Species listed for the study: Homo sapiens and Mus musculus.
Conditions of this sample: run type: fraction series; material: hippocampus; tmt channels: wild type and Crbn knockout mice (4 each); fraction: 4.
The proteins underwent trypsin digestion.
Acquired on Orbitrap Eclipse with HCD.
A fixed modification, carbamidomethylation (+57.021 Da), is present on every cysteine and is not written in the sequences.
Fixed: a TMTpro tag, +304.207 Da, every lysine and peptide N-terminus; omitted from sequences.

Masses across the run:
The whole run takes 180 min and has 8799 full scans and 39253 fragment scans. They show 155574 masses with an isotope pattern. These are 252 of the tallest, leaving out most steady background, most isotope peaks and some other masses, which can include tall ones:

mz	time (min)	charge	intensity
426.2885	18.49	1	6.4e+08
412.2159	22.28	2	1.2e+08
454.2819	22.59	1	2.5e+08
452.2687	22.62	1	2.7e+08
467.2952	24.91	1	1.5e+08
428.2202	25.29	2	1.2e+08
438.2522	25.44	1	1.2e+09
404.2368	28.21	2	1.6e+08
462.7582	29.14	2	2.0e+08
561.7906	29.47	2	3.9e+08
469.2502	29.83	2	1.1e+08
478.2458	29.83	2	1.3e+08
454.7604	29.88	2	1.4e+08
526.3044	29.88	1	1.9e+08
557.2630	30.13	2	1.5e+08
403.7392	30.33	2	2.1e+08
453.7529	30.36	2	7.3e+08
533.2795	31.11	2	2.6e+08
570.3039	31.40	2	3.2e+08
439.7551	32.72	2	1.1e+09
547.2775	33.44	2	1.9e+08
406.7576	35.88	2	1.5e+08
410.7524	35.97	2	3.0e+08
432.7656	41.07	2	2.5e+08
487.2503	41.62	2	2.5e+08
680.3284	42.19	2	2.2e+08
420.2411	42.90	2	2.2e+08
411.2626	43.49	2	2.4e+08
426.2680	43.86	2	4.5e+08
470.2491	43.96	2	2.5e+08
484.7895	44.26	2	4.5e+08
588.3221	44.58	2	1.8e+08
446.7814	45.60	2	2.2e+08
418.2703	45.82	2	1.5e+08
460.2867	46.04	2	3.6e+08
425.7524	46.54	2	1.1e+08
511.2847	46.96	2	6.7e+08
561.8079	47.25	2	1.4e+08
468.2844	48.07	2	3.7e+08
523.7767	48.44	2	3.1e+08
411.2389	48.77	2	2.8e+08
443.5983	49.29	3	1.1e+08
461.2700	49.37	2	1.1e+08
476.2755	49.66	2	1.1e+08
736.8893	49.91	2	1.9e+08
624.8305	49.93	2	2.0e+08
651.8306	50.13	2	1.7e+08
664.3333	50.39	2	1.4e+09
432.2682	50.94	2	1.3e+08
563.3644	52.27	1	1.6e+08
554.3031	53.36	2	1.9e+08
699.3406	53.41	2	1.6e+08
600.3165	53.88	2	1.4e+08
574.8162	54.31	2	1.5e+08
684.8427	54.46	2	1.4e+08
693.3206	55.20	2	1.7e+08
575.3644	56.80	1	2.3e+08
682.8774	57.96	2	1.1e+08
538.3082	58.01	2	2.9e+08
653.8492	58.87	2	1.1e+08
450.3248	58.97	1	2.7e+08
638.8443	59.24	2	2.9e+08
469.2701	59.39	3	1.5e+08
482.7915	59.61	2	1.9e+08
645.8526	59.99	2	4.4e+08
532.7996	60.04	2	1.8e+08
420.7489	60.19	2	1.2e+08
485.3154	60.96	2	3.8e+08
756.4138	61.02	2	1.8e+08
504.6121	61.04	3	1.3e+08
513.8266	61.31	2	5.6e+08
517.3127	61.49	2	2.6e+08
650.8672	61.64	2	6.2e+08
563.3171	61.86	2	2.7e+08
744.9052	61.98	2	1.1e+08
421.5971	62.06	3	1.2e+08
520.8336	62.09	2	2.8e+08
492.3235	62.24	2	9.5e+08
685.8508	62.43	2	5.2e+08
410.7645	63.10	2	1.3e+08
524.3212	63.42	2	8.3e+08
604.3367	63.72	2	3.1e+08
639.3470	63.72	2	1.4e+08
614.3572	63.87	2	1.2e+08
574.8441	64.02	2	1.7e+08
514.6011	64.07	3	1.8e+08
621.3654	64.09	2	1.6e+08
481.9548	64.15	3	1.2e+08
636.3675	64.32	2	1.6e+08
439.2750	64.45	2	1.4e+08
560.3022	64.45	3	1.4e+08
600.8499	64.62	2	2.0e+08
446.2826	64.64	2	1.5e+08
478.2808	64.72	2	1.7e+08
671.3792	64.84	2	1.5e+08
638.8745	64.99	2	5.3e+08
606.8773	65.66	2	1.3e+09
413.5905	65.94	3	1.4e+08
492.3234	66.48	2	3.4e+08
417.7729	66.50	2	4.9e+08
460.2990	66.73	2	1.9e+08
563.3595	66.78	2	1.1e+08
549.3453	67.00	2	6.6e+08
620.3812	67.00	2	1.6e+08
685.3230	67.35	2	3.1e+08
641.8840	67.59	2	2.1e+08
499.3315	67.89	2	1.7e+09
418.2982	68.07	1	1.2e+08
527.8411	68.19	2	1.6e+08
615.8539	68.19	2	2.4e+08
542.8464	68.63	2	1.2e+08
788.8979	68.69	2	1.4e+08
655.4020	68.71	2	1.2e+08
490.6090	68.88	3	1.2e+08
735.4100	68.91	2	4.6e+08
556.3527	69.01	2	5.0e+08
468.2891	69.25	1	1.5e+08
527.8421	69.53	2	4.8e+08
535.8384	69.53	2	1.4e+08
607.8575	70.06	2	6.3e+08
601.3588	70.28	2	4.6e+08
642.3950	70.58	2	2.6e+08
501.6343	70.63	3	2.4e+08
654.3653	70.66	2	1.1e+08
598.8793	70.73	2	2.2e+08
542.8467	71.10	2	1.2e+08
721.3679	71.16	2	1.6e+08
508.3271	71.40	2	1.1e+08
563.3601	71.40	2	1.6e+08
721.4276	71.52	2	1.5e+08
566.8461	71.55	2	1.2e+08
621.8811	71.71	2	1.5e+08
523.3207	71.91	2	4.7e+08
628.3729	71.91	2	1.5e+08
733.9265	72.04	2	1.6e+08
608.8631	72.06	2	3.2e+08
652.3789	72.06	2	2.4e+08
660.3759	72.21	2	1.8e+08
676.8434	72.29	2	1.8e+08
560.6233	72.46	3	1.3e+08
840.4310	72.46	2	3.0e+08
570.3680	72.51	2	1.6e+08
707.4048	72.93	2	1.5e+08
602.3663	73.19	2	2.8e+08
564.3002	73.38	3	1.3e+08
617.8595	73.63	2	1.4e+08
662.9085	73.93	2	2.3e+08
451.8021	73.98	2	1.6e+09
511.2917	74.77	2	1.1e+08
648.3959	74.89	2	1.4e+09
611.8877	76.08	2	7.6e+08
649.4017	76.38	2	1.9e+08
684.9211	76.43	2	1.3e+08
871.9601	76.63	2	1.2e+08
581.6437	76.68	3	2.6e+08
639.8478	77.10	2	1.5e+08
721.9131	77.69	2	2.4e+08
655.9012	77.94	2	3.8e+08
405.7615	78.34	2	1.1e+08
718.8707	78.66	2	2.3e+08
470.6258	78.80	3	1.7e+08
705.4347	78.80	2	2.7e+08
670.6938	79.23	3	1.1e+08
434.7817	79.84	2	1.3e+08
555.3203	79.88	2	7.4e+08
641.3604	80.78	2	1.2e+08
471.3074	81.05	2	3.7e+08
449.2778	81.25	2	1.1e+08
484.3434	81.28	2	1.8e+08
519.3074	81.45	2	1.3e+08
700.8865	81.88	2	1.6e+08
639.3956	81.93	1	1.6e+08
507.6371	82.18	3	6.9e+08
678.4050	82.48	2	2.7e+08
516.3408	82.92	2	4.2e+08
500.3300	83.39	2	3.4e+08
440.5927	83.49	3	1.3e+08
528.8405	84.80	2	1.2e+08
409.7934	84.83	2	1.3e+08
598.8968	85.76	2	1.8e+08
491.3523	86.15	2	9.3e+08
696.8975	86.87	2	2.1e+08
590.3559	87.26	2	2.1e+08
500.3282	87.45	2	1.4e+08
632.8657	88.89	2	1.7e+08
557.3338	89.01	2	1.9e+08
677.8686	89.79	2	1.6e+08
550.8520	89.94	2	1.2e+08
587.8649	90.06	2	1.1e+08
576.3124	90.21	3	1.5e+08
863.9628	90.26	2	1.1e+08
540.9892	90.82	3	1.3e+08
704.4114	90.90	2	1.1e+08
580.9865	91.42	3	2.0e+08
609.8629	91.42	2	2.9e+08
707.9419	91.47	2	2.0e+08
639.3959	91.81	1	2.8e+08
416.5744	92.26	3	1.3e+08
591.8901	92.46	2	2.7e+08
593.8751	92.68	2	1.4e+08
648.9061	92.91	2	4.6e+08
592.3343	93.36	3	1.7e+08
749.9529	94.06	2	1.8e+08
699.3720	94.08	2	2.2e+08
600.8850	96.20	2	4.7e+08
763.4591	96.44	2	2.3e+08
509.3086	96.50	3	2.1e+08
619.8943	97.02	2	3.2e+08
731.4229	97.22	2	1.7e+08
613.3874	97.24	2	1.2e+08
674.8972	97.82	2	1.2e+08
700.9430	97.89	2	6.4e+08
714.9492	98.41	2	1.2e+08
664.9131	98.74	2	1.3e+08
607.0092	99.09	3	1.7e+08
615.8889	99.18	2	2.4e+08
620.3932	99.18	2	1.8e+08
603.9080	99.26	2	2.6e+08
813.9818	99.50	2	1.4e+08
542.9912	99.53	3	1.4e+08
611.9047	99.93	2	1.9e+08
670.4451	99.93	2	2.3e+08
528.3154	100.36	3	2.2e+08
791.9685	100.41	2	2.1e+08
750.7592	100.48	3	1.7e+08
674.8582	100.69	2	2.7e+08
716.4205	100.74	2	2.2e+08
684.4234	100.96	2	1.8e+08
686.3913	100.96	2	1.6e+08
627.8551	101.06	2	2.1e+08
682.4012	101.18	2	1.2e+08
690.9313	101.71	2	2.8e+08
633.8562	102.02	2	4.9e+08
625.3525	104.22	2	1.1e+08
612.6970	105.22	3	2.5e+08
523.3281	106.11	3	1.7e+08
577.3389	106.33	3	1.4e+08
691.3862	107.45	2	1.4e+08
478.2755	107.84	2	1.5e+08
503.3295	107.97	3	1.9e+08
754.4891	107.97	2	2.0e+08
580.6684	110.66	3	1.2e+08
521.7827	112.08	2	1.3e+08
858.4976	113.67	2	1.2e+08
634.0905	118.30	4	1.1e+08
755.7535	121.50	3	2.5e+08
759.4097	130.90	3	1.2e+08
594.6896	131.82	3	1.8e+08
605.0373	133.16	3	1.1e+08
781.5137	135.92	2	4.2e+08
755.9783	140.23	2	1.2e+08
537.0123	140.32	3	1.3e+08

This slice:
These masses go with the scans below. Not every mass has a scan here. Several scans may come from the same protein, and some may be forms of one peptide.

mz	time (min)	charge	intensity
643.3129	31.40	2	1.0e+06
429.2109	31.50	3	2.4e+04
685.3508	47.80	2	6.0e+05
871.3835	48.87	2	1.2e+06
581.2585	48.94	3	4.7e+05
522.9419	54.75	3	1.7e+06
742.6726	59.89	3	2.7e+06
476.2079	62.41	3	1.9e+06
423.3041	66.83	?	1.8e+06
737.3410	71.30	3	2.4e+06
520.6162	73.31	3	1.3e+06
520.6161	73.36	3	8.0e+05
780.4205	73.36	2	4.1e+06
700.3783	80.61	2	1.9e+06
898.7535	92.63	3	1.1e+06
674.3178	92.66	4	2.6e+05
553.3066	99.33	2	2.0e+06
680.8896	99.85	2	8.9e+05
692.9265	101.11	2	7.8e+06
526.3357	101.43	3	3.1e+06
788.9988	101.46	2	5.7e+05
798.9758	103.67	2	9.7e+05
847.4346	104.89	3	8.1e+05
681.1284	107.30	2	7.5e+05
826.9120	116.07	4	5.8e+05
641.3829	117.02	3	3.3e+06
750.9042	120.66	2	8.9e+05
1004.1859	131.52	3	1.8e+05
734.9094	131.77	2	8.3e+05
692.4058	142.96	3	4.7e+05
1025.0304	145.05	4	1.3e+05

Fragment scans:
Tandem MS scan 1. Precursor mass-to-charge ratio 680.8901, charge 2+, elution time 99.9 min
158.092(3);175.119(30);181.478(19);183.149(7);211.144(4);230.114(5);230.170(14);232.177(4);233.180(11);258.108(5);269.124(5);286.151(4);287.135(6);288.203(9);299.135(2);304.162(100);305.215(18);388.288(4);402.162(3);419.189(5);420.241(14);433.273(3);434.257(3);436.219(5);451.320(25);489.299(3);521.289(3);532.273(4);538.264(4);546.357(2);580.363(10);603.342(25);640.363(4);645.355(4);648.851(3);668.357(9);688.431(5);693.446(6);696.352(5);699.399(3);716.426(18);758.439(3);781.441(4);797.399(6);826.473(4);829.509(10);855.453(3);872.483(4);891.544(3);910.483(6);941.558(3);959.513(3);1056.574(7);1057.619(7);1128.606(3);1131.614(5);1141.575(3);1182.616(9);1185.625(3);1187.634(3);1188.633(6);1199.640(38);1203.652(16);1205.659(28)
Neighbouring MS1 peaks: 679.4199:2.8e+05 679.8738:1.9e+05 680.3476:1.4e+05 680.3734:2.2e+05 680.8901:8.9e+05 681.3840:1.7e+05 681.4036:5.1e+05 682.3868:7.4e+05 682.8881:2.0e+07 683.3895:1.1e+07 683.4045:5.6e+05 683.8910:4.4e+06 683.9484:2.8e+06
Leading candidate: PSNILLDER
Confidence: secure
Could also be: none in contention
Protein: Dual specificity mitogen-activated protein kinase kinase 7 (Map2k7, Q8CE90)
Ions assigned: 304.162 [y(2)], 175.119 [y(1)], 603.342 [b(3)], 305.215 [intact tag], 716.426 [b(4)], 829.509 [b(5)], 1057.619 [b(7)], 287.135 [y(2)-17], 419.189 [y(3)], 688.431 [a(4)], 532.273 [y(4)], 286.151 [y(2)-18], 645.355 [y(5)], 872.483 [y(7)], 158.092 [y(1)-17], 699.399 [b(4)-17], 489.299 [b(2)], 855.453 [y(7)-17], 959.513 [y(8)], 402.162 [y(3)-17], 758.439 [y(6)]

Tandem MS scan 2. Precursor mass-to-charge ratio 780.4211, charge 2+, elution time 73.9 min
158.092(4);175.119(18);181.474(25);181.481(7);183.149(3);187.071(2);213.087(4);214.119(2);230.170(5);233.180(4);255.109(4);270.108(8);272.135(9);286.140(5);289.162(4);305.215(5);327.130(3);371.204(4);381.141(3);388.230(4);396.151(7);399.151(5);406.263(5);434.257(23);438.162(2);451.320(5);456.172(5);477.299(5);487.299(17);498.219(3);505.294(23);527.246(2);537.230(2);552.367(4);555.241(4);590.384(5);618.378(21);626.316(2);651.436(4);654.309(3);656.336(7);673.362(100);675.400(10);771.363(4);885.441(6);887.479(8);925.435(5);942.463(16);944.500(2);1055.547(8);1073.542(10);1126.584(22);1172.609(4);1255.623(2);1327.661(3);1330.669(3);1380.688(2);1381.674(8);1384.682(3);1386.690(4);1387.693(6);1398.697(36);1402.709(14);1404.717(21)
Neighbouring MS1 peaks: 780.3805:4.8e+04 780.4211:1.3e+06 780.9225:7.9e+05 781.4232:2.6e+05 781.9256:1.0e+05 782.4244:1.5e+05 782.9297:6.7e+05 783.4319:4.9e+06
Leading candidate: EAIGPDGEVVNR
Confidence: secure
Could also be: none in contention
Protein: Caskin-1 (Caskin1, Q6P9K8)
Ions assigned: 673.362 [y(6)], 434.257 [b(1)], 505.294 [b(2)], 1126.584 [y(11)], 618.378 [b(3)], 175.119 [y(1)], 487.299 [y(4)], 942.463 [y(9)], 675.400 [b(4)], 1073.542 [b(8)], 272.135 [y(2)-17], 1055.547 [y(10)], 270.108 [internal GPD], 887.479 [b(6)], 656.336 [y(6)-17], 885.441 [y(8)], 286.140 [internal GEV], 399.151 [internal PDGE], 477.299 [a(2)], 590.384 [a(3)], 925.435 [y(9)-17], 406.263 [a(1)], 305.215 [intact tag], 289.162 [y(2)], 771.363 [y(7)-17], 388.230 [y(3)], 213.087 [internal PD], 1172.609 [b(9)], 371.204 [y(3)-17], 158.092 [y(1)-17], 327.130 [internal GPDG], 498.219 [internal PDGEV], 944.500 [b(7)], 187.071 [internal GE], 214.119 [internal VN]

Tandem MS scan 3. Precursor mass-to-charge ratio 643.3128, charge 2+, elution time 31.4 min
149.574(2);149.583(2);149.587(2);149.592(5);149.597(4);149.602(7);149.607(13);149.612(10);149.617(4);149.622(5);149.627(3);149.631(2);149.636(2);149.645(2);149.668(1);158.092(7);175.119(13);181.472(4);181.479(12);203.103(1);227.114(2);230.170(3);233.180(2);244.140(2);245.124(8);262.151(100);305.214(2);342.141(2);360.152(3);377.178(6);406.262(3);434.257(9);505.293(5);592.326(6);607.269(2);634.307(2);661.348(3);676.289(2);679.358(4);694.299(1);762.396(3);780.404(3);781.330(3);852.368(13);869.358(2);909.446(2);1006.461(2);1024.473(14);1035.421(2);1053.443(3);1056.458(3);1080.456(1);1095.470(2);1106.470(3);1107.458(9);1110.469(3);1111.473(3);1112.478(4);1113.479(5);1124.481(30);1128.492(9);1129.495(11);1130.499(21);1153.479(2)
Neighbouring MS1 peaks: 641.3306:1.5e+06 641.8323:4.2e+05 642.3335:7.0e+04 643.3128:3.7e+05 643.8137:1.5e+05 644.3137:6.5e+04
Leading candidate: EASSTEDSR
Confidence: secure
Could also be: none in contention
Protein: Serine/threonine-protein kinase LMTK2 (Lmtk2, Q3TYD6)
Ions assigned: 262.151 [y(2)], 1024.473 [b(7)], 852.368 [y(8)], 175.119 [y(1)], 434.257 [b(1)], 245.124 [y(2)-17], 158.092 [y(1)-17], 377.178 [y(3)], 592.326 [b(3)], 505.293 [b(2)], 679.358 [b(4)], 780.404 [b(5)], 781.330 [y(7)], 661.348 [b(4)-18], 360.152 [y(3)-17], 406.262 [a(1)], 762.396 [b(5)-18], 244.140 [y(2)-18], 909.446 [b(6)], 1006.461 [b(7)-18], 634.307 [parent-18(2+)], 305.214 [intact tag], 607.269 [y(5)], 676.289 [y(6)-18], 694.299 [y(6)]

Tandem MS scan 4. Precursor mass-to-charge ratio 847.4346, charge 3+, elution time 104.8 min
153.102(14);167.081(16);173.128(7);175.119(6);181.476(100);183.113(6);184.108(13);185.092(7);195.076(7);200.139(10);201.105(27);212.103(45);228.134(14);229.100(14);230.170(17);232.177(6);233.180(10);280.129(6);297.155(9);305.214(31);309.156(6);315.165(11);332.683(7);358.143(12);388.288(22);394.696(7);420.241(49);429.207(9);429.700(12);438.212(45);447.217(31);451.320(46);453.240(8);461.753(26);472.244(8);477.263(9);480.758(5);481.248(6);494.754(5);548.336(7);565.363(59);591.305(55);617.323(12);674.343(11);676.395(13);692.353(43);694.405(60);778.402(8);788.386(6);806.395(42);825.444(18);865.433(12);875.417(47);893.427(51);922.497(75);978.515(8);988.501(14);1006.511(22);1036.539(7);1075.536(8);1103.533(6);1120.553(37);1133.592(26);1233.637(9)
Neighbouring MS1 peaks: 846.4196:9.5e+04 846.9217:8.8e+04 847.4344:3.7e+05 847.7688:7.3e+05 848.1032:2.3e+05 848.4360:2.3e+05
Leading candidate: N[Deamidated]GNTNSLNLSSPNPMENK
Confidence: secure
Could also be: none in contention
Protein: Trinucleotide repeat-containing gene 6B protein (Tnrc6b, Q8BKI2)
Ions assigned: 922.497 [y(5)], 694.405 [y(3)], 565.363 [y(2)], 591.305 [b(3)], 893.427 [b(6)], 420.241 [b(1)], 875.417 [b(6)-18], 451.320 [y(1)], 212.103 [internal PN], 692.353 [b(4)], 806.395 [b(5)], 1120.553 [b(8)], 305.214 [intact tag], 201.105 [internal PM-28], 461.753 [y(5)(2+)], 1133.592 [y(7)], 1006.511 [b(7)], 825.444 [y(4)], 167.081 [internal SP-18], 228.134 [internal LN], 229.100 [internal PM], 988.501 [b(7)-18], 676.395 [y(3)-18], 184.108 [internal PN-28], 358.143 [internal PME], 865.433 [a(6)], 674.343 [b(4)-18], 315.165 [internal NSL], 200.139 [internal LN-28], 1233.637 [b(9)], 297.155 [internal NSL-18], 429.207 [internal NSLN], 477.263 [b(2)], 978.515 [a(7)], 778.402 [a(5)], 453.240 [y(5)-17(2+)], 548.336 [y(2)-17], 1036.539 [y(6)], 185.092 [internal SP], 788.386 [b(5)-18], 309.156 [internal PNP], 1103.533 [b(8)-17]

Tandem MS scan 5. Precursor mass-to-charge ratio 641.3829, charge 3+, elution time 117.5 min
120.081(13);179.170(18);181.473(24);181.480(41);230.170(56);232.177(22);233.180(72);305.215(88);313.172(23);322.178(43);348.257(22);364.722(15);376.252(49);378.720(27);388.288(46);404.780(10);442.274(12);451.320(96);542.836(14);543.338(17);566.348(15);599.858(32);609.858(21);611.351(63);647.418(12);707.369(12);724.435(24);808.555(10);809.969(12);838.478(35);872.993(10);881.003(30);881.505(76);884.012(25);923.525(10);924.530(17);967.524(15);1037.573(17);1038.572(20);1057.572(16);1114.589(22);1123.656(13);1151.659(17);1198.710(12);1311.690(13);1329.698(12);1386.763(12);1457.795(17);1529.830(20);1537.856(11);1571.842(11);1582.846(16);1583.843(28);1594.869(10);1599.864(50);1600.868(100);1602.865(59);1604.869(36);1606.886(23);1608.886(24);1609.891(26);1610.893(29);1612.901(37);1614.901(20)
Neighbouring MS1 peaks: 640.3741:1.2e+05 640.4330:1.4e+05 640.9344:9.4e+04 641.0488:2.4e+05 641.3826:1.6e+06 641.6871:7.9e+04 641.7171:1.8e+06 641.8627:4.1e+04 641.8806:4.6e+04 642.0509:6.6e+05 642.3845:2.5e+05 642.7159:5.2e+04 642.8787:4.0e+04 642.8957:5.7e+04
Leading candidate: AKFENLCK
Confidence: secure
Could also be: none in contention
Protein: Heat shock protein HSP 90-beta (Hsp90ab1, P11499) (or a close relative)
Ions assigned: 451.320 [y(1)], 305.215 [intact tag], 611.351 [y(2)], 376.252 [b(1)], 838.478 [y(4)], 599.858 [b(5)(2+)], 724.435 [y(3)], 1114.589 [y(6)], 348.257 [a(1)], 543.338 [b(4)(2+) isotope], 967.524 [y(5)], 542.836 [b(4)(2+)], 120.081 [imm F], 1198.710 [b(5)], 808.555 [b(2)], 404.780 [b(2)(2+)]

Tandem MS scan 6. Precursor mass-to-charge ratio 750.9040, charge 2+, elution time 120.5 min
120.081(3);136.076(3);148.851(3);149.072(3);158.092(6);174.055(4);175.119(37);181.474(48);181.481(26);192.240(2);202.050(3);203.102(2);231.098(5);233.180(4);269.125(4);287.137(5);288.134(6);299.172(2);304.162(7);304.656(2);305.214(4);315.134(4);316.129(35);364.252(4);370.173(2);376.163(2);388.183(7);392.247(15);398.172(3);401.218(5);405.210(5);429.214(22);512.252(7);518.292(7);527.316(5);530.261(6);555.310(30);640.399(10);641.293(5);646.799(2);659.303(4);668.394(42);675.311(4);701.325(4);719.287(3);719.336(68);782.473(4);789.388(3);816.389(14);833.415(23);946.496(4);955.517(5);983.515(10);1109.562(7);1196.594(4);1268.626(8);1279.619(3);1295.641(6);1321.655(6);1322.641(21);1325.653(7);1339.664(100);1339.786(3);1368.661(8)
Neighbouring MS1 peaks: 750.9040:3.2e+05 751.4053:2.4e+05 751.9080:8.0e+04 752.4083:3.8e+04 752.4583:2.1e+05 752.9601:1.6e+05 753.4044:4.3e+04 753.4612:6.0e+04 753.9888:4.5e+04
Leading candidate: SYLPW[Dioxidation]LTER
Confidence: probable
Could also be: none in contention
Protein: D-amino-acid oxidase (Dao, P18894)
Ions assigned: 719.336 [y(5)-17], 668.394 [b(3)], 175.119 [y(1)], 316.129 [internal PW[Dioxidation]], 555.310 [b(2)], 833.415 [y(6)], 429.214 [internal LPW[Dioxidation]], 392.247 [b(1)], 816.389 [y(6)-17], 983.515 [b(5)], 640.399 [a(3)], 388.183 [y(3)-17], 1109.562 [y(8)], 518.292 [y(4)], 304.162 [y(2)], 530.261 [internal PW[Dioxidation]LT], 288.134 [internal PW[Dioxidation]-28], 158.092 [y(1)-17], 287.137 [y(2)-17], 231.098 [internal TE], 527.316 [a(2)], 405.210 [y(3)], 955.517 [a(5)], 946.496 [y(7)], 364.252 [a(1)], 659.303 [internal PW[Dioxidation]LTE], 305.214 [intact tag], 136.076 [imm Y], 203.102 [internal TE-28]

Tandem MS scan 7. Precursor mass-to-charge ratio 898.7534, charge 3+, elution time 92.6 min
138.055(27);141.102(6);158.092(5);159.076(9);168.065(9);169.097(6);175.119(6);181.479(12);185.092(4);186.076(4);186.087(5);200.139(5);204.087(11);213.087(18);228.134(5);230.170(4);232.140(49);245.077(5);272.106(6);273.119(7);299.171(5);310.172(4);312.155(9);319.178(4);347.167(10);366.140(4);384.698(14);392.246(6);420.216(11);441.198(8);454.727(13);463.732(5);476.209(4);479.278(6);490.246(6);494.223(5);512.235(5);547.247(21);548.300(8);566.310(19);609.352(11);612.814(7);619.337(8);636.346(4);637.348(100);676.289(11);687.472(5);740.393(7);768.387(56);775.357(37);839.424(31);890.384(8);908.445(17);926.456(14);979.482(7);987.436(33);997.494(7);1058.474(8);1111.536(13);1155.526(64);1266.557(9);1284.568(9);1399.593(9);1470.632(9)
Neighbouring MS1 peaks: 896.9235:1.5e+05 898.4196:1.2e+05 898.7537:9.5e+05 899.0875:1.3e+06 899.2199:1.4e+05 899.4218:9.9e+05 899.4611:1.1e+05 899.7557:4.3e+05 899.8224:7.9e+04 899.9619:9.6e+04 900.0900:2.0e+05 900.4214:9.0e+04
Leading candidate: SSSAMASANLADEPAPDVEAEDGR
Confidence: secure
Could also be: none in contention
Protein: Caskin-1 (Caskin1, Q6P9K8)
Ions assigned: 637.348 [b(4)], 1155.526 [y(11)], 768.387 [b(5)], 232.140 [y(2)], 775.357 [y(7)], 987.436 [y(9)], 839.424 [b(6)], 547.247 [y(5)], 566.310 [b(3)], 213.087 [internal PD], 908.445 [b(7)-18], 926.456 [b(7)], 1111.536 [b(9)], 676.289 [y(6)], 609.352 [a(4)], 347.167 [y(3)], 1399.593 [y(13)], 159.076 [internal SA], 312.155 [internal PDV], 1284.568 [y(12)], 1266.557 [y(12)-18], 1470.632 [y(14)], 619.337 [b(4)-18], 441.198 [internal PDVE], 890.384 [y(8)], 1058.474 [y(10)], 548.300 [b(3)-18], 273.119 [internal SAN], 997.494 [b(8)], 979.482 [b(8)-18], 740.393 [a(5)], 141.102 [internal PA-28], 169.097 [internal PA], 392.246 [b(1)], 175.119 [y(1)], 479.278 [b(2)], 158.092 [y(1)-17], 245.077 [internal DE], 299.171 [internal ANL], 200.139 [internal NL-28], 228.134 [internal NL], 512.235 [internal PDVEA], 494.223 [y(9)(2+)], 186.087 [internal AN], 476.209 [y(4)], 185.092 [internal PD-28]

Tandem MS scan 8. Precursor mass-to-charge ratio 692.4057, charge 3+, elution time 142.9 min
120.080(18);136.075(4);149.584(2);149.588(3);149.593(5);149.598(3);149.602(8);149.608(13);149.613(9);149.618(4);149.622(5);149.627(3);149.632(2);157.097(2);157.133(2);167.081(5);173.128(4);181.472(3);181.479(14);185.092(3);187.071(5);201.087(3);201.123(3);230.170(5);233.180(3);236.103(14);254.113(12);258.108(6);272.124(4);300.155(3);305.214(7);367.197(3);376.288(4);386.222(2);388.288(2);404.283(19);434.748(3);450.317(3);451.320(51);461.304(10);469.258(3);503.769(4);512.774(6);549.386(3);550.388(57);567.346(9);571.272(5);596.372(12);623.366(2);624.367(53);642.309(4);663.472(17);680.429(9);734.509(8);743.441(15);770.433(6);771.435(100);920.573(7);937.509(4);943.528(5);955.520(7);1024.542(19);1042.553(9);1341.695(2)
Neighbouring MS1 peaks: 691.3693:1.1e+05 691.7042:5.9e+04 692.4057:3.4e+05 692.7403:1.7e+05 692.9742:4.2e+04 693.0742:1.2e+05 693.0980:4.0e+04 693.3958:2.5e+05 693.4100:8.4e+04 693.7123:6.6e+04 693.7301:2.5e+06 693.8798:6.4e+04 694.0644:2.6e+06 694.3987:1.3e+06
Leading candidate: VGYFPSSLGEAIVK
Confidence: secure
Could also be: none in contention
Protein: Caskin-1 (Caskin1, Q6P9K8)
Ions assigned: 771.435 [b(4)], 550.388 [y(2)], 624.367 [b(3)], 451.320 [y(1)], 1024.542 [b(7)-18], 404.283 [b(1)], 120.080 [imm F], 663.472 [y(3)], 743.441 [a(4)], 254.113 [internal PSS-18], 596.372 [a(3)], 461.304 [b(2)], 1042.553 [b(7)], 734.509 [y(4)], 305.214 [intact tag], 955.520 [b(6)], 920.573 [y(6)], 258.108 [internal GEA], 167.081 [internal PS-18], 187.071 [internal GE], 571.272 [internal PSSLGE], 937.509 [b(6)-18], 376.288 [a(1)], 136.075 [imm Y], 173.128 [internal SL-28], 272.124 [internal PSS], 300.155 [internal LGE], 201.087 [internal EA], 185.092 [internal PS], 201.123 [internal SL], 1341.695 [b(10)], 157.097 [internal PS-28]

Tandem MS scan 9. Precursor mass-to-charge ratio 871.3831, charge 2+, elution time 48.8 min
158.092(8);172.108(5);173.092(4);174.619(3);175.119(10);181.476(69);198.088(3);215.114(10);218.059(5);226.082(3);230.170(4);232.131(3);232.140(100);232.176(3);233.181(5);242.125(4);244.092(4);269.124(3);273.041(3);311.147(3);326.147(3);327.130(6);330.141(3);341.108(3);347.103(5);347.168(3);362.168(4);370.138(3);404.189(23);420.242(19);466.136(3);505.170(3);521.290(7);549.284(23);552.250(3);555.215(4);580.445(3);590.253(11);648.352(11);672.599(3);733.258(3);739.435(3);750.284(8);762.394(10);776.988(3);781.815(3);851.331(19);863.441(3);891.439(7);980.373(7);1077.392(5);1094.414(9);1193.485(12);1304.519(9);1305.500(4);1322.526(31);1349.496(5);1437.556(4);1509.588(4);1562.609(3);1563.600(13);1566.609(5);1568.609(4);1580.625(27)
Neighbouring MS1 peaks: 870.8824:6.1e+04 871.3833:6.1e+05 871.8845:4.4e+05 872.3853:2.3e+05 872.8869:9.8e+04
Leading candidate: DEVNETCGEGDGR
Confidence: secure
Could also be: none in contention
Protein: Arf-GAP with GTPase, ANK repeat and PH domain-containing protein 1 (Agap1, Q8BXK8)
Ions assigned: 232.140 [y(2)], 1322.526 [y(12)], 404.189 [y(4)], 549.284 [b(2)], 420.242 [b(1)], 851.331 [y(8)], 1193.485 [y(11)], 590.253 [y(6)], 648.352 [b(3)], 762.394 [b(4)], 175.119 [y(1)], 215.114 [y(2)-17], 1094.414 [y(10)], 1304.519 [y(12)-18], 158.092 [y(1)-17], 750.284 [y(7)], 980.373 [y(9)], 891.439 [b(5)], 521.290 [a(2)], 1077.392 [y(10)-17], 218.059 [internal CG], 347.103 [internal CGE], 244.092 [internal NE], 1305.500 [y(12)-17], 505.170 [internal NETC], 733.258 [y(7)-17], 347.168 [y(3)], 863.441 [a(5)], 330.141 [y(3)-17], 226.082 [internal NE-18]

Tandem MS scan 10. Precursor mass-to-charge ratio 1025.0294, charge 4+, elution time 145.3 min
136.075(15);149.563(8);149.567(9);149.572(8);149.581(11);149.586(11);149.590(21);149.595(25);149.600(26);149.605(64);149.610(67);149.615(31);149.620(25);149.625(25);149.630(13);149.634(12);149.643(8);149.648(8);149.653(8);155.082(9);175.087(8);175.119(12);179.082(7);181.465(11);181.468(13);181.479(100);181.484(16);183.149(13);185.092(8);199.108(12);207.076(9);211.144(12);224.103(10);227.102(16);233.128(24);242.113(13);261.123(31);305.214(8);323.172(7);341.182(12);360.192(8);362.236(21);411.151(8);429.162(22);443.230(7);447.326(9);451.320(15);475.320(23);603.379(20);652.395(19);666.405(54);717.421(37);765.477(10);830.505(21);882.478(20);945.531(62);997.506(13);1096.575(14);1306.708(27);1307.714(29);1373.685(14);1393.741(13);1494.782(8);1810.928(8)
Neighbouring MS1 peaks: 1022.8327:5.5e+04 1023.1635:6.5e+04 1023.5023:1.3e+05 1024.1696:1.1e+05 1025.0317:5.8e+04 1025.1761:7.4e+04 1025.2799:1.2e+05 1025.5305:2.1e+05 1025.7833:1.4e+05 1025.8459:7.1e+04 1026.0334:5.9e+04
Leading candidate: GIQNIDPESDPYVTPGSVLGGTTTSPIVDTDHQLLR
Confidence: probable
Could also be: none in contention
Protein: Trinucleotide repeat-containing gene 6B protein (Tnrc6b, Q8BKI2)
Ions assigned: 945.531 [b(6)], 666.405 [y(5)], 717.421 [b(4)], 1307.714 [y(11) isotope], 1306.708 [y(11)], 475.320 [b(2)], 429.162 [internal DPES], 362.236 [b(1)], 830.505 [b(5)], 882.478 [y(7)], 603.379 [b(3)], 136.075 [imm Y], 1373.685 [b(10)], 1096.575 [y(9)], 1393.741 [y(12)], 997.506 [y(8)], 242.113 [internal PGS], 175.119 [y(1)], 341.182 [internal PGSV], 224.103 [internal PGS-18], 447.326 [a(2)], 360.192 [internal PYV], 305.214 [intact tag], 1494.782 [y(13)], 1810.928 [y(17)]

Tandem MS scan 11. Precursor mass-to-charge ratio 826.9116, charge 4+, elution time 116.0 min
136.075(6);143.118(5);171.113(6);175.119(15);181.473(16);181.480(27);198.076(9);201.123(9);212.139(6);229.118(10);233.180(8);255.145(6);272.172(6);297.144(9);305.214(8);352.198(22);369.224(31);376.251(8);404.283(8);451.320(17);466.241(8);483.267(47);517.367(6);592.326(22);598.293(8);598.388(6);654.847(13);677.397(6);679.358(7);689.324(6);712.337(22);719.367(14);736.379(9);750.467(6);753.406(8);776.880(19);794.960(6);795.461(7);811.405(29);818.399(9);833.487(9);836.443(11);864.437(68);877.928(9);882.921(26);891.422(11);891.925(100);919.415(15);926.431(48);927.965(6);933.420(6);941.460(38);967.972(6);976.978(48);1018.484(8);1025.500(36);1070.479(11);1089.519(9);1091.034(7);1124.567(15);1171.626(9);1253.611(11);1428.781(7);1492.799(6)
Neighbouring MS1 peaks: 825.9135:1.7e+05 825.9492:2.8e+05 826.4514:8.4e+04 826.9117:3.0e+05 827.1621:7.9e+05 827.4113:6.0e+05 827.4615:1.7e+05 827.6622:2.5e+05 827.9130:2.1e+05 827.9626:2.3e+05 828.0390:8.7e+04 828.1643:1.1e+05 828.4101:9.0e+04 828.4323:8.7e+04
Leading candidate: ATDSGQPPLHEDTEVAVEVVDVNDNPPR
Confidence: secure
Could also be: none in contention
Protein: Protocadherin Fat 2 (Fat2, Q5F226)
Ions assigned: 891.925 [b(14)(2+)], 864.437 [b(6)], 926.431 [y(8)], 976.978 [b(16)(2+)], 483.267 [y(4)], 941.460 [b(15)(2+)], 1025.500 [y(9)], 369.224 [y(3)], 811.405 [y(7)], 882.921 [b(14)-18(2+)], 352.198 [y(3)-17], 592.326 [b(3)], 712.337 [y(6)], 776.880 [b(12)(2+)], 175.119 [y(1)], 1124.567 [y(10)], 719.367 [b(11)(2+)], 654.847 [b(10)(2+)], 836.443 [a(6)], 1253.611 [y(11)], 229.118 [internal EV], 736.379 [b(5)], 201.123 [internal EV-28], 1171.626 [b(9)], 818.399 [b(13)-18(2+)], 598.293 [y(5)], 305.214 [intact tag], 466.241 [y(4)-17], 376.251 [b(1)], 1091.034 [b(18)(2+)], 679.358 [b(4)], 171.113 [internal VA], 689.324 [internal PPLHED], 967.972 [b(16)-18(2+)], 272.172 [y(2)], 255.145 [y(2)-17], 143.118 [internal VA-28]

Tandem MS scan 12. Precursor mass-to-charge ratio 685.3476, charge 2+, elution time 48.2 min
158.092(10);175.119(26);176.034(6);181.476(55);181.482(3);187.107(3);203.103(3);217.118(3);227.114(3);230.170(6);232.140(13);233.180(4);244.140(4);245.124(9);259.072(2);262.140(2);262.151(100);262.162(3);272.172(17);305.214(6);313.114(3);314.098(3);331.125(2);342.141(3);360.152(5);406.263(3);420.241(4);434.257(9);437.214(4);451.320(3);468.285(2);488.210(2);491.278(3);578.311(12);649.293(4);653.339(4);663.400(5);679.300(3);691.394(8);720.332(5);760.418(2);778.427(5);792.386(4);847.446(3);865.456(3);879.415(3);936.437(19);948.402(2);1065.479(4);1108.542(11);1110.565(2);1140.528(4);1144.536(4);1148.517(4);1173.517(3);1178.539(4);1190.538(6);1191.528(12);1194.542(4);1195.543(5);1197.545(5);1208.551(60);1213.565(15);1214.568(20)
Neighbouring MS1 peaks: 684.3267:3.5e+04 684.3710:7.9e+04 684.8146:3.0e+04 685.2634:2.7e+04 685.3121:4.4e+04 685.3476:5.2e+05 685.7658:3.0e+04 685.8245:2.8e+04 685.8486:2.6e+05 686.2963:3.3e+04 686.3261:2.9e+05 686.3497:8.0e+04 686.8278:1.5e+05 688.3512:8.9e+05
Leading candidate: EGSLSSQDSR
Confidence: secure
Could also be: none in contention
Protein: Tyrosine-protein phosphatase non-receptor type 13 (Ptpn13, Q64512)
Ions assigned: 262.151 [y(2)], 175.119 [y(1)], 936.437 [y(9)], 578.311 [b(3)], 1108.542 [b(8)], 158.092 [y(1)-17], 434.257 [b(1)], 245.124 [y(2)-17], 691.394 [b(4)], 305.214 [intact tag], 663.400 [a(4)], 778.427 [b(5)], 360.152 [y(3)-17], 792.386 [y(7)], 244.140 [y(2)-18], 1178.539 [b(9)-17], 679.300 [y(6)], 406.263 [a(1)], 491.278 [b(2)], 865.456 [b(6)], 847.446 [b(6)-18], 313.114 [internal SQD-18], 879.415 [y(8)], 760.418 [b(5)-18], 331.125 [internal SQD], 488.210 [y(4)-17]

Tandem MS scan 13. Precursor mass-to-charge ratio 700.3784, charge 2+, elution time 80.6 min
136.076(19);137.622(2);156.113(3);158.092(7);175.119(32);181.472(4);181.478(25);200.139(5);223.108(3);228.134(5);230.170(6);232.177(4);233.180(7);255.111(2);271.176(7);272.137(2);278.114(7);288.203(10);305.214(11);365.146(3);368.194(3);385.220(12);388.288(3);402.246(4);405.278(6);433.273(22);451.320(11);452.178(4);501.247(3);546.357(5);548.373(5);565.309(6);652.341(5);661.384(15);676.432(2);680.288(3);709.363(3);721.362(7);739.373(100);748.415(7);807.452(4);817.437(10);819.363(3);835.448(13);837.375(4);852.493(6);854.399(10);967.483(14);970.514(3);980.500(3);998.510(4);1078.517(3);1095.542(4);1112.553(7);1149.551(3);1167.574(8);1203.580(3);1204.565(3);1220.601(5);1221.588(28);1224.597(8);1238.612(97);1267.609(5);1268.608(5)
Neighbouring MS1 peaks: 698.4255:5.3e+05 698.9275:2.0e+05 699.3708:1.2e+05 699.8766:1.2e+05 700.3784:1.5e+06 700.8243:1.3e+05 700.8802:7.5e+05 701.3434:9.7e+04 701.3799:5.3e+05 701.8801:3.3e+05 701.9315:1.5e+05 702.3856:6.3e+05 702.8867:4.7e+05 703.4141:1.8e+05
Leading candidate: QLDSSYNLR
Confidence: secure
Could also be: none in contention
Protein: Protocadherin Fat 2 (Fat2, Q5F226)
Ions assigned: 739.373 [y(6)], 175.119 [y(1)], 433.273 [b(1)], 136.076 [imm Y], 661.384 [b(3)], 967.483 [y(8)], 835.448 [b(5)], 385.220 [y(3)-17], 305.214 [intact tag], 817.437 [b(5)-18], 288.203 [y(2)], 854.399 [y(7)], 278.114 [internal YN], 1112.553 [b(7)], 721.362 [y(6)-18], 748.415 [b(4)], 158.092 [y(1)-17], 271.176 [y(2)-17], 565.309 [y(4)], 405.278 [a(1)], 652.341 [y(5)], 200.139 [internal NL-28], 228.134 [internal NL], 546.357 [b(2)], 837.375 [y(7)-17], 998.510 [b(6)], 452.178 [internal SSYN], 402.246 [y(3)], 807.452 [a(5)], 970.514 [a(6)], 365.146 [internal SYN], 980.500 [b(6)-18]

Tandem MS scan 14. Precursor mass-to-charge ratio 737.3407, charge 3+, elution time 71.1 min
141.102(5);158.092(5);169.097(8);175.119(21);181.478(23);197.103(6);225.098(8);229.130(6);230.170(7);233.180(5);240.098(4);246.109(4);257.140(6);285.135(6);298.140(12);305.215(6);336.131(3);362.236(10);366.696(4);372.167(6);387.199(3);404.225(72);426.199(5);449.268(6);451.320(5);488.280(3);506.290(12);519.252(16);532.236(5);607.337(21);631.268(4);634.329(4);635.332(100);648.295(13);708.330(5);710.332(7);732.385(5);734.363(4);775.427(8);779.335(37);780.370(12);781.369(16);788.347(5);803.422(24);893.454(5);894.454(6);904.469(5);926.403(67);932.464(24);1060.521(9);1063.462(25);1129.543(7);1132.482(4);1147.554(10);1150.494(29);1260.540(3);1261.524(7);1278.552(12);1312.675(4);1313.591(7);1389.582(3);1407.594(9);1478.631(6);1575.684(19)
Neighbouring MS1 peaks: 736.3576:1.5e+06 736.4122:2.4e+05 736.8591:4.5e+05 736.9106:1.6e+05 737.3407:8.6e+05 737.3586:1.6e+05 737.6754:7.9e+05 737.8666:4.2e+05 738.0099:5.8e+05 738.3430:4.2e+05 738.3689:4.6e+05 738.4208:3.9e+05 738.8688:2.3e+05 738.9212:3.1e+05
Leading candidate: GSGEPAEQSHFMEDGTAR
Confidence: secure
Could also be: none in contention
Protein: Caskin-1 (Caskin1, Q6P9K8)
Ions assigned: 635.332 [b(4)], 404.225 [y(4)], 926.403 [y(8)], 779.335 [y(7)], 1150.494 [y(10)], 1063.462 [y(9)], 932.464 [b(7)], 803.422 [b(6)], 175.119 [y(1)], 607.337 [a(4)], 1575.684 [y(14)], 519.252 [y(5)], 648.295 [y(6)], 506.290 [b(3)], 298.140 [internal EPA], 1278.552 [y(11)], 1147.554 [b(9)], 362.236 [b(1)], 1060.521 [b(8)], 1407.594 [y(12)], 225.098 [internal SH], 775.427 [a(6)], 169.097 [internal PA], 1261.524 [y(11)-17], 1129.543 [b(9)-18], 285.135 [internal HF], 449.268 [b(2)], 1478.631 [y(13)], 229.130 [y(2)-17], 372.167 [internal SHF], 305.215 [intact tag], 257.140 [internal HF-28], 197.103 [internal SH-28], 532.236 [y(9)(2+)], 732.385 [b(5)], 158.092 [y(1)-17], 141.102 [internal PA-28], 426.199 [internal PAEQ], 788.347 [y(14)(2+)], 904.469 [a(7)], 1132.482 [y(10)-18], 631.268 [y(6)-17], 1260.540 [y(11)-18], 387.199 [y(4)-17], 488.280 [b(3)-18], 1389.582 [y(12)-18]

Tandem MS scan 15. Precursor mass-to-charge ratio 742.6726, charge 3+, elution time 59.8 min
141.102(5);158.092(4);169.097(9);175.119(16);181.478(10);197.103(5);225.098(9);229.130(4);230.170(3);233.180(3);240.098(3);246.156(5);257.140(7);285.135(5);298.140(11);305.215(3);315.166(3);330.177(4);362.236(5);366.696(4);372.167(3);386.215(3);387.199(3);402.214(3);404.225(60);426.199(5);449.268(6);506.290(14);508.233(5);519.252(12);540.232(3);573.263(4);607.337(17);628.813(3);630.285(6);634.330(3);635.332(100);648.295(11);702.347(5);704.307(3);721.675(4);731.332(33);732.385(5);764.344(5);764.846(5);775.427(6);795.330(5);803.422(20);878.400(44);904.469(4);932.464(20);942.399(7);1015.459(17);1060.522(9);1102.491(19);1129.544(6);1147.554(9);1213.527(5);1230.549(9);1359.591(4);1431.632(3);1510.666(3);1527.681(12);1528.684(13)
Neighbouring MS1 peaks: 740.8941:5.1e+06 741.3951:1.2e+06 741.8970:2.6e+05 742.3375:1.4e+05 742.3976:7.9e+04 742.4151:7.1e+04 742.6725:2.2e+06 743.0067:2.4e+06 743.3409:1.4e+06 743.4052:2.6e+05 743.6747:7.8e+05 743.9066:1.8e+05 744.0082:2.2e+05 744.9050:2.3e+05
Relative to scan 14, this peptide measures about 16.00 Da heavier. Shared peaks include scan 14's b(6), b(7), b(8), b(9), y(1), y(4), y(5) and y(6). Shifted by that mass, divided by the ion's charge: scan 14's y(7) to 795.330, y(8) to 942.399, y(9)(2+) to 540.232.
Leading candidate: GSGEPAEQSHFM[Oxidation]EDGTAR
Confidence: secure
Could also be: none in contention
Protein: Caskin-1 (Caskin1, Q6P9K8)
Ions assigned: 635.332 [b(4)], 404.225 [y(4)], 878.400 [y(8)-64], 731.332 [y(7)-64], 932.464 [b(7)], 803.422 [b(6)], 1102.491 [y(10)-64], 607.337 [a(4)], 1015.459 [y(9)-64], 175.119 [y(1)], 506.290 [b(3)], 1528.684 [y(14)-64 isotope], 519.252 [y(5)], 1527.681 [y(14)-64], 298.140 [internal EPA], 648.295 [y(6)], 169.097 [internal PA], 1230.549 [y(11)-64], 225.098 [internal SH], 1060.522 [b(8)], 1147.554 [b(9)], 942.399 [y(8)], 257.140 [internal HF-28], 1129.544 [b(9)-18], 630.285 [y(6)-18], 775.427 [a(6)], 449.268 [b(2)], 362.236 [b(1)], 508.233 [y(9)-64(2+)], 426.199 [internal PAEQ], 795.330 [y(7)], 285.135 [internal HF], 141.102 [internal PA-28], 197.103 [internal SH-28], 246.156 [y(2)], 732.385 [b(5)], 1359.591 [y(12)-64], 229.130 [y(2)-17], 158.092 [y(1)-17], 904.469 [a(7)], 330.177 [y(3)-17], 372.167 [internal SHF], 387.199 [y(4)-17], 386.215 [y(4)-18], 305.215 [intact tag], 540.232 [y(9)(2+)]

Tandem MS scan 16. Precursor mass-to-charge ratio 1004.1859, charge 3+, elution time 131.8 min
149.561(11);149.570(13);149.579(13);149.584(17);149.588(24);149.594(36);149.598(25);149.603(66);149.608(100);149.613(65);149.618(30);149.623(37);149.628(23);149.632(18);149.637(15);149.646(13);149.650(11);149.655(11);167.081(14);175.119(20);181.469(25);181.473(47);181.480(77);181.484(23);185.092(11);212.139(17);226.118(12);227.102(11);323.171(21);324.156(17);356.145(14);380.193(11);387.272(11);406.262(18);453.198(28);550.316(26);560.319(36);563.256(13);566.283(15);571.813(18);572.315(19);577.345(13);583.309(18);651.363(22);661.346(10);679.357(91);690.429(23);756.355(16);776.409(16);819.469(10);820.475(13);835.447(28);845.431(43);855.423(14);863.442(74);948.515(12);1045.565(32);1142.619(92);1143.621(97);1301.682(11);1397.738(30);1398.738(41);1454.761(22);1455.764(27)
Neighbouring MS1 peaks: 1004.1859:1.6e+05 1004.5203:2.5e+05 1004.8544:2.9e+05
Leading candidate: TGSEPSPPQGGGSLGPSAPPEEIW[Trp->Kynurenin]VLR
Confidence: probable
Could also be: none in contention
Protein: Caskin-1 (Caskin1, Q6P9K8)
Ions assigned: 1143.621 [y(9) isotope], 1142.619 [y(9)], 679.357 [b(4)], 863.442 [b(6)], 845.431 [b(6)-18], 1398.738 [y(12) isotope], 560.319 [y(4)-17], 1045.565 [y(8)], 1397.738 [y(12)], 835.447 [a(6)], 453.198 [internal PPEE], 1455.764 [y(13) isotope], 550.316 [b(3)], 690.429 [y(5)], 651.363 [a(4)], 1454.761 [y(13)], 323.171 [internal PPQ], 175.119 [y(1)], 572.315 [y(9)(2+) isotope], 571.813 [y(9)(2+)], 406.262 [b(1)], 324.156 [internal PPE], 756.355 [internal PPEEIW[Trp->Kynurenin]], 776.409 [b(5)], 566.283 [internal PPEEI], 356.145 [internal PEE], 577.345 [y(4)], 948.515 [y(7)], 387.272 [y(3)], 380.193 [internal PPQG], 819.469 [y(6)], 661.346 [b(4)-18]

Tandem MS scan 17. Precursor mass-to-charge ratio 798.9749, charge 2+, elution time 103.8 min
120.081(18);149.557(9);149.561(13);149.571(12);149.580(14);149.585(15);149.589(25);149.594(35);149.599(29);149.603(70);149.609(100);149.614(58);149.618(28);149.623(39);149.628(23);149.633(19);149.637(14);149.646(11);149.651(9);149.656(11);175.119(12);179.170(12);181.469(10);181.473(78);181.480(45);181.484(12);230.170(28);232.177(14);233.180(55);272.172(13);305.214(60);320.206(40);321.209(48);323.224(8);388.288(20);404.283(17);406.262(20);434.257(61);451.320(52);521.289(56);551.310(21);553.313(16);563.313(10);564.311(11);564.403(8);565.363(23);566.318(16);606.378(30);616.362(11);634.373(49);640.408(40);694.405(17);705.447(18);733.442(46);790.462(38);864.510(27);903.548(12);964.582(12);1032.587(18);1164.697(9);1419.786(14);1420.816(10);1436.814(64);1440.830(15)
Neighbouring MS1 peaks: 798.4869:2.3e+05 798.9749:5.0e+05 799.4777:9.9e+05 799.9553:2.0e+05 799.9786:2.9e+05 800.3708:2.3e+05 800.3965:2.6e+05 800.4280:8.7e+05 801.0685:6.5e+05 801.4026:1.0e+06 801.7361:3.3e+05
Leading candidate: ESLVGLENK
Confidence: secure
Could also be: none in contention
Protein: Protocadherin Fat 2 (Fat2, Q5F226)
Ions assigned: 434.257 [b(1)], 305.214 [intact tag], 521.289 [b(2)], 451.320 [y(1)], 634.373 [b(3)], 733.442 [b(4)], 790.462 [b(5)], 606.378 [a(3)], 864.510 [y(5)], 565.363 [y(2)], 406.262 [a(1)], 705.447 [a(4)], 1032.587 [b(7)], 694.405 [y(3)], 903.548 [b(6)], 616.362 [b(3)-18]

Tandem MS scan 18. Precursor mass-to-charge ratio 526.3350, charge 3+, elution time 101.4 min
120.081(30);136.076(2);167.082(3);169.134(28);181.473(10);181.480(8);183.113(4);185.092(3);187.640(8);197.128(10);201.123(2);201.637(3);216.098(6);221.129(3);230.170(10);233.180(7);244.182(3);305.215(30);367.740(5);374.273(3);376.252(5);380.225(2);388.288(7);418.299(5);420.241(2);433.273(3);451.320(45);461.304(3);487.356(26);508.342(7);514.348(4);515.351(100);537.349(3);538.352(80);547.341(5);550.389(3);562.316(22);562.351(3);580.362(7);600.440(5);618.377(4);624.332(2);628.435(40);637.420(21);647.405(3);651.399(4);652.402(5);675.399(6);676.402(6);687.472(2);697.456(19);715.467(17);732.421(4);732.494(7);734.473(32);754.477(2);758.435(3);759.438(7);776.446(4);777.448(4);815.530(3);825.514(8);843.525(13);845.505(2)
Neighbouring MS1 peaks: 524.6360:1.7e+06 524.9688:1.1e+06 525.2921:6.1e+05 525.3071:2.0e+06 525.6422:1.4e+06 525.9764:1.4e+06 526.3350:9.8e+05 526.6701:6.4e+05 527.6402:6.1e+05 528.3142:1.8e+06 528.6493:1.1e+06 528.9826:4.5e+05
Leading candidate: PILSQPVSK
Confidence: secure
Could also be: none in contention
Protein: Caskin-1 (Caskin1, Q6P9K8)
Ions assigned: 515.351 [b(2)], 538.352 [y(2)], 451.320 [y(1)], 628.435 [b(3)], 734.473 [y(4)], 305.215 [intact tag], 169.134 [internal PV-28], 487.356 [a(2)], 637.420 [y(3)], 697.456 [b(4)-18], 715.467 [b(4)], 843.525 [b(5)], 197.128 [internal PV], 825.514 [b(5)-18], 216.098 [internal SQ], 600.440 [a(3)], 367.740 [y(4)(2+)], 183.113 [internal LS-18], 815.530 [a(5)], 374.273 [a(1)], 687.472 [a(4)], 845.505 [y(5)-17], 201.123 [internal LS]

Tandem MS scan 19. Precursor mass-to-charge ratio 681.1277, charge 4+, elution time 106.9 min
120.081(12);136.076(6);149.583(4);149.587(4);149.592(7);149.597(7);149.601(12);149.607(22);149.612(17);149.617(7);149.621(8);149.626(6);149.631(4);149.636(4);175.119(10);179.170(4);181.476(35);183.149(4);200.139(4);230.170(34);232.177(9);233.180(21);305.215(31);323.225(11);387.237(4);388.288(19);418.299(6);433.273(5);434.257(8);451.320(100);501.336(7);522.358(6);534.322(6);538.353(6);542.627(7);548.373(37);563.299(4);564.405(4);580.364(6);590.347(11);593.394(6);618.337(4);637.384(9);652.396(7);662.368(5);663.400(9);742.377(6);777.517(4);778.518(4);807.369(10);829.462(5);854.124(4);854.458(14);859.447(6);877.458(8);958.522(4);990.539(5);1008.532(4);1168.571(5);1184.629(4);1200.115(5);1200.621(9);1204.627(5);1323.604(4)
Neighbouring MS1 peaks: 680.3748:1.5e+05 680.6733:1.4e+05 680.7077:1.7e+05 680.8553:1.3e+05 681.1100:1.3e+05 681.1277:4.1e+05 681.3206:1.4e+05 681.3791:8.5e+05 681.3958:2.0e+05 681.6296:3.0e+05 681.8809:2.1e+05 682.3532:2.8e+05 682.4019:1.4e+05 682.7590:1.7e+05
Leading candidate: EEEDKEDEEKPK
Confidence: favoured
Could also be: none in contention
Protein: Heat shock protein HSP 90-beta (Hsp90ab1, P11499), if the peptide is right
Ions assigned: 451.320 [y(1)], 548.373 [y(2)], 305.215 [intact tag], 807.369 [b(4)], 434.257 [b(1)], 742.377 [b(7)(2+)], 563.299 [b(2)]

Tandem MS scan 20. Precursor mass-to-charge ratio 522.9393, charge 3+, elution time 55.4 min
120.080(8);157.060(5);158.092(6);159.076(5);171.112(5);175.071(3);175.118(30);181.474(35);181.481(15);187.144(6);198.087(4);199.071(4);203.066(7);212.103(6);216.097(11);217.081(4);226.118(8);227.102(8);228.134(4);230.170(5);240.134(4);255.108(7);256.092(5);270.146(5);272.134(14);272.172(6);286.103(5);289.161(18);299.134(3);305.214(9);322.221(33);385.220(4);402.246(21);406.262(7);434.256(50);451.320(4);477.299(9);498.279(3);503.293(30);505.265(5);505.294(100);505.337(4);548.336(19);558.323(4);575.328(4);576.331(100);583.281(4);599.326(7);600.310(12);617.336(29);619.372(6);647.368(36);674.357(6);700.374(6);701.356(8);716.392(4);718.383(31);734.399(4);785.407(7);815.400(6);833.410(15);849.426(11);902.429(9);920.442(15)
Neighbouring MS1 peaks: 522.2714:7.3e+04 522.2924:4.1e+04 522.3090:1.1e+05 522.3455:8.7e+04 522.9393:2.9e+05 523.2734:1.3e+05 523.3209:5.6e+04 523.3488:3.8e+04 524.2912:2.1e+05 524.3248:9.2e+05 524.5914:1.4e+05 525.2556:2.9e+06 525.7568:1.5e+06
Leading candidate: EAAASN[Deamidated]TNTLNR
Confidence: secure
Could also be: none in contention
Protein: Voltage-dependent calcium channel gamma-8 subunit (Cacng8, Q8VHW2)
Ions assigned: 576.331 [b(3)], 505.294 [b(2)], 434.256 [b(1)], 647.368 [b(4)], 718.383 [y(6)], 503.293 [y(4)], 175.118 [y(1)], 617.336 [y(5)], 402.246 [y(3)], 548.336 [a(3)], 289.161 [y(2)], 833.410 [y(7)], 920.442 [y(8)], 272.134 [y(2)-17], 600.310 [y(5)-17], 849.426 [b(6)], 216.097 [internal TN], 477.299 [a(2)], 902.429 [y(8)-18], 305.214 [intact tag], 701.356 [y(6)-17], 406.262 [a(1)], 203.066 [internal SN[Deamidated]], 599.326 [y(5)-18], 700.374 [y(6)-18], 815.400 [y(7)-18], 619.372 [a(4)], 158.092 [y(1)-17], 159.076 [internal AS], 228.134 [internal LN], 716.392 [b(5)-18], 734.399 [b(5)], 199.071 [internal N[Deamidated]T-18], 217.081 [internal N[Deamidated]T], 558.323 [b(3)-18], 198.087 [internal TN-18], 385.220 [y(3)-17], 175.071 [internal SN[Deamidated]-28]

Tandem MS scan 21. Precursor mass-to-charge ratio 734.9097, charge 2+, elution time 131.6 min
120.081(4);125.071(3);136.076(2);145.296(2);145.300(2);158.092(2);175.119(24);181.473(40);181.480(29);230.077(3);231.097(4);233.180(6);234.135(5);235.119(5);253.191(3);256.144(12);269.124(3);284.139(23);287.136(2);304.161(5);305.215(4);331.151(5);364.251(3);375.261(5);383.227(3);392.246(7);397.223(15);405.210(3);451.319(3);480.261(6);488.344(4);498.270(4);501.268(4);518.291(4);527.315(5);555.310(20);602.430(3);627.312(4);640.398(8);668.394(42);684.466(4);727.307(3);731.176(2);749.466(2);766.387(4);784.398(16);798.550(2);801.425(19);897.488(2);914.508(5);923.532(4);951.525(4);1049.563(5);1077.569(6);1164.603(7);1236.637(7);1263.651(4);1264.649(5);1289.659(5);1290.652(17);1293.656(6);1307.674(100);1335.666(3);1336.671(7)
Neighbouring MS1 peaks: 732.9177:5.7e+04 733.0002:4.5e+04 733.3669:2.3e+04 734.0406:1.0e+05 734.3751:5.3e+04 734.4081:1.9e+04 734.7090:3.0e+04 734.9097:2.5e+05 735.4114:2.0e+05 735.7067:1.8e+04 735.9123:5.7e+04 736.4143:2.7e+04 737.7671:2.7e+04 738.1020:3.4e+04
Relative to scan 6, this peptide measures about 31.99 Da lighter. Shared peaks include scan 6's b(1), b(2), b(3), y(1), y(2), y(3) and y(4). Shifted by that mass: that scan's b(5) to 951.525, y(6) to 801.425, y(7) to 914.508, y(8) to 1077.569.
Leading candidate: SYLPWLTER
Confidence: secure
Could also be: none in contention
Protein: D-amino-acid oxidase (Dao, P18894)
Ions assigned: 668.394 [b(3)], 175.119 [y(1)], 555.310 [b(2)], 801.425 [y(6)], 784.398 [y(6)-17], 397.223 [internal LPW], 640.398 [a(3)], 392.246 [b(1)], 1077.569 [y(8)], 304.161 [y(2)], 914.508 [y(7)], 527.315 [a(2)], 627.312 [internal PWLTE], 305.215 [intact tag], 923.532 [a(5)], 518.291 [y(4)], 501.268 [y(4)-17], 951.525 [b(5)], 498.270 [internal PWLT], 405.210 [y(3)], 364.251 [a(1)], 158.092 [y(1)-17], 897.488 [y(7)-17], 287.136 [y(2)-17], 136.076 [imm Y]

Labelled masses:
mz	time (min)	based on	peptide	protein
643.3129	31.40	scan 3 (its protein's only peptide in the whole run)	EASSTEDSR	Lmtk2 (rests on one peptide)
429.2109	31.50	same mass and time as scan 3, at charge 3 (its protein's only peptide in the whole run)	EASSTEDSR	Lmtk2 (rests on one peptide)
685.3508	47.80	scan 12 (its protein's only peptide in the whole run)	EGSLSSQDSR	Ptpn13 (rests on one peptide)
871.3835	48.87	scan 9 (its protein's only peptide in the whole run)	DEVNETCGEGDGR	Agap1 (rests on one peptide)
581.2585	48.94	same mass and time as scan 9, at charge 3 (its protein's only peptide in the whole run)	DEVNETCGEGDGR	Agap1 (rests on one peptide)
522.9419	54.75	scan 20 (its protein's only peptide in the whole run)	EAAASN[Deamidated]TNTLNR	Cacng8 (rests on one peptide)
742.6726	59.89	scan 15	GSGEPAEQSHFM[Oxidation]EDGTAR	Caskin1
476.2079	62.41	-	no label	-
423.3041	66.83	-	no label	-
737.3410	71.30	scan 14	GSGEPAEQSHFMEDGTAR	Caskin1
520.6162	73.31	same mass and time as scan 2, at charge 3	EAIGPDGEVVNR	Caskin1
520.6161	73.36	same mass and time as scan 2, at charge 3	EAIGPDGEVVNR	Caskin1
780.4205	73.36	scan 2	EAIGPDGEVVNR	Caskin1
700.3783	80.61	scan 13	QLDSSYNLR	Fat2
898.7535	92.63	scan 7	SSSAMASANLADEPAPDVEAEDGR	Caskin1
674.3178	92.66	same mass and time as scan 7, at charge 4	SSSAMASANLADEPAPDVEAEDGR	Caskin1
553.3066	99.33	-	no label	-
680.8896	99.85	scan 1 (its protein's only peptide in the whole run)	PSNILLDER	Map2k7 (rests on one peptide)
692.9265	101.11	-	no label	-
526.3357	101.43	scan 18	PILSQPVSK	Caskin1
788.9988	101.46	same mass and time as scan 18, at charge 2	PILSQPVSK	Caskin1
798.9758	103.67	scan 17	ESLVGLENK	Fat2
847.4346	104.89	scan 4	N[Deamidated]GNTNSLNLSSPNPMENK	Tnrc6b
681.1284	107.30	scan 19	EEEDKEDEEKPK (uncertain)	Hsp90ab1, if the peptide is right
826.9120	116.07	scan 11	ATDSGQPPLHEDTEVAVEVVDVNDNPPR	Fat2
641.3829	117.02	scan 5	AKFENLCK	Hsp90ab1 (or a close relative)
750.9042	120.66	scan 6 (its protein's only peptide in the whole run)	SYLPW[Dioxidation]LTER	Dao (rests on one peptide)
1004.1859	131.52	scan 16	TGSEPSPPQGGGSLGPSAPPEEIW[Trp->Kynurenin]VLR	Caskin1
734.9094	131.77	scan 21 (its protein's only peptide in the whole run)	SYLPWLTER	Dao (rests on one peptide)
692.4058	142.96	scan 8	VGYFPSSLGEAIVK	Caskin1
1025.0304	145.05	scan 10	GIQNIDPESDPYVTPGSVLGGTTTSPIVDTDHQLLR	Tnrc6b

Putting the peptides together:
- Scans 2, 7, 8, 14, 15, 16 and 18: 6 peptides of Caskin-1 (Caskin1, Q6P9K8). These scans cover residues 334-347, 353-379, 955-978, 1053-1064, 1082-1099 and 1232-1240 of its 1431 residues.
- Scans 4 and 10: 2 peptides of Trinucleotide repeat-containing gene 6B protein (Tnrc6b, Q8BKI2). These scans cover residues 412-429 and 1465-1500 of its 1810 residues.
- Scans 11, 13 and 17: 3 peptides of Protocadherin Fat 2 (Fat2, Q5F226). These scans cover residues 2445-2453, 2648-2656 and 3400-3427 of its 4351 residues.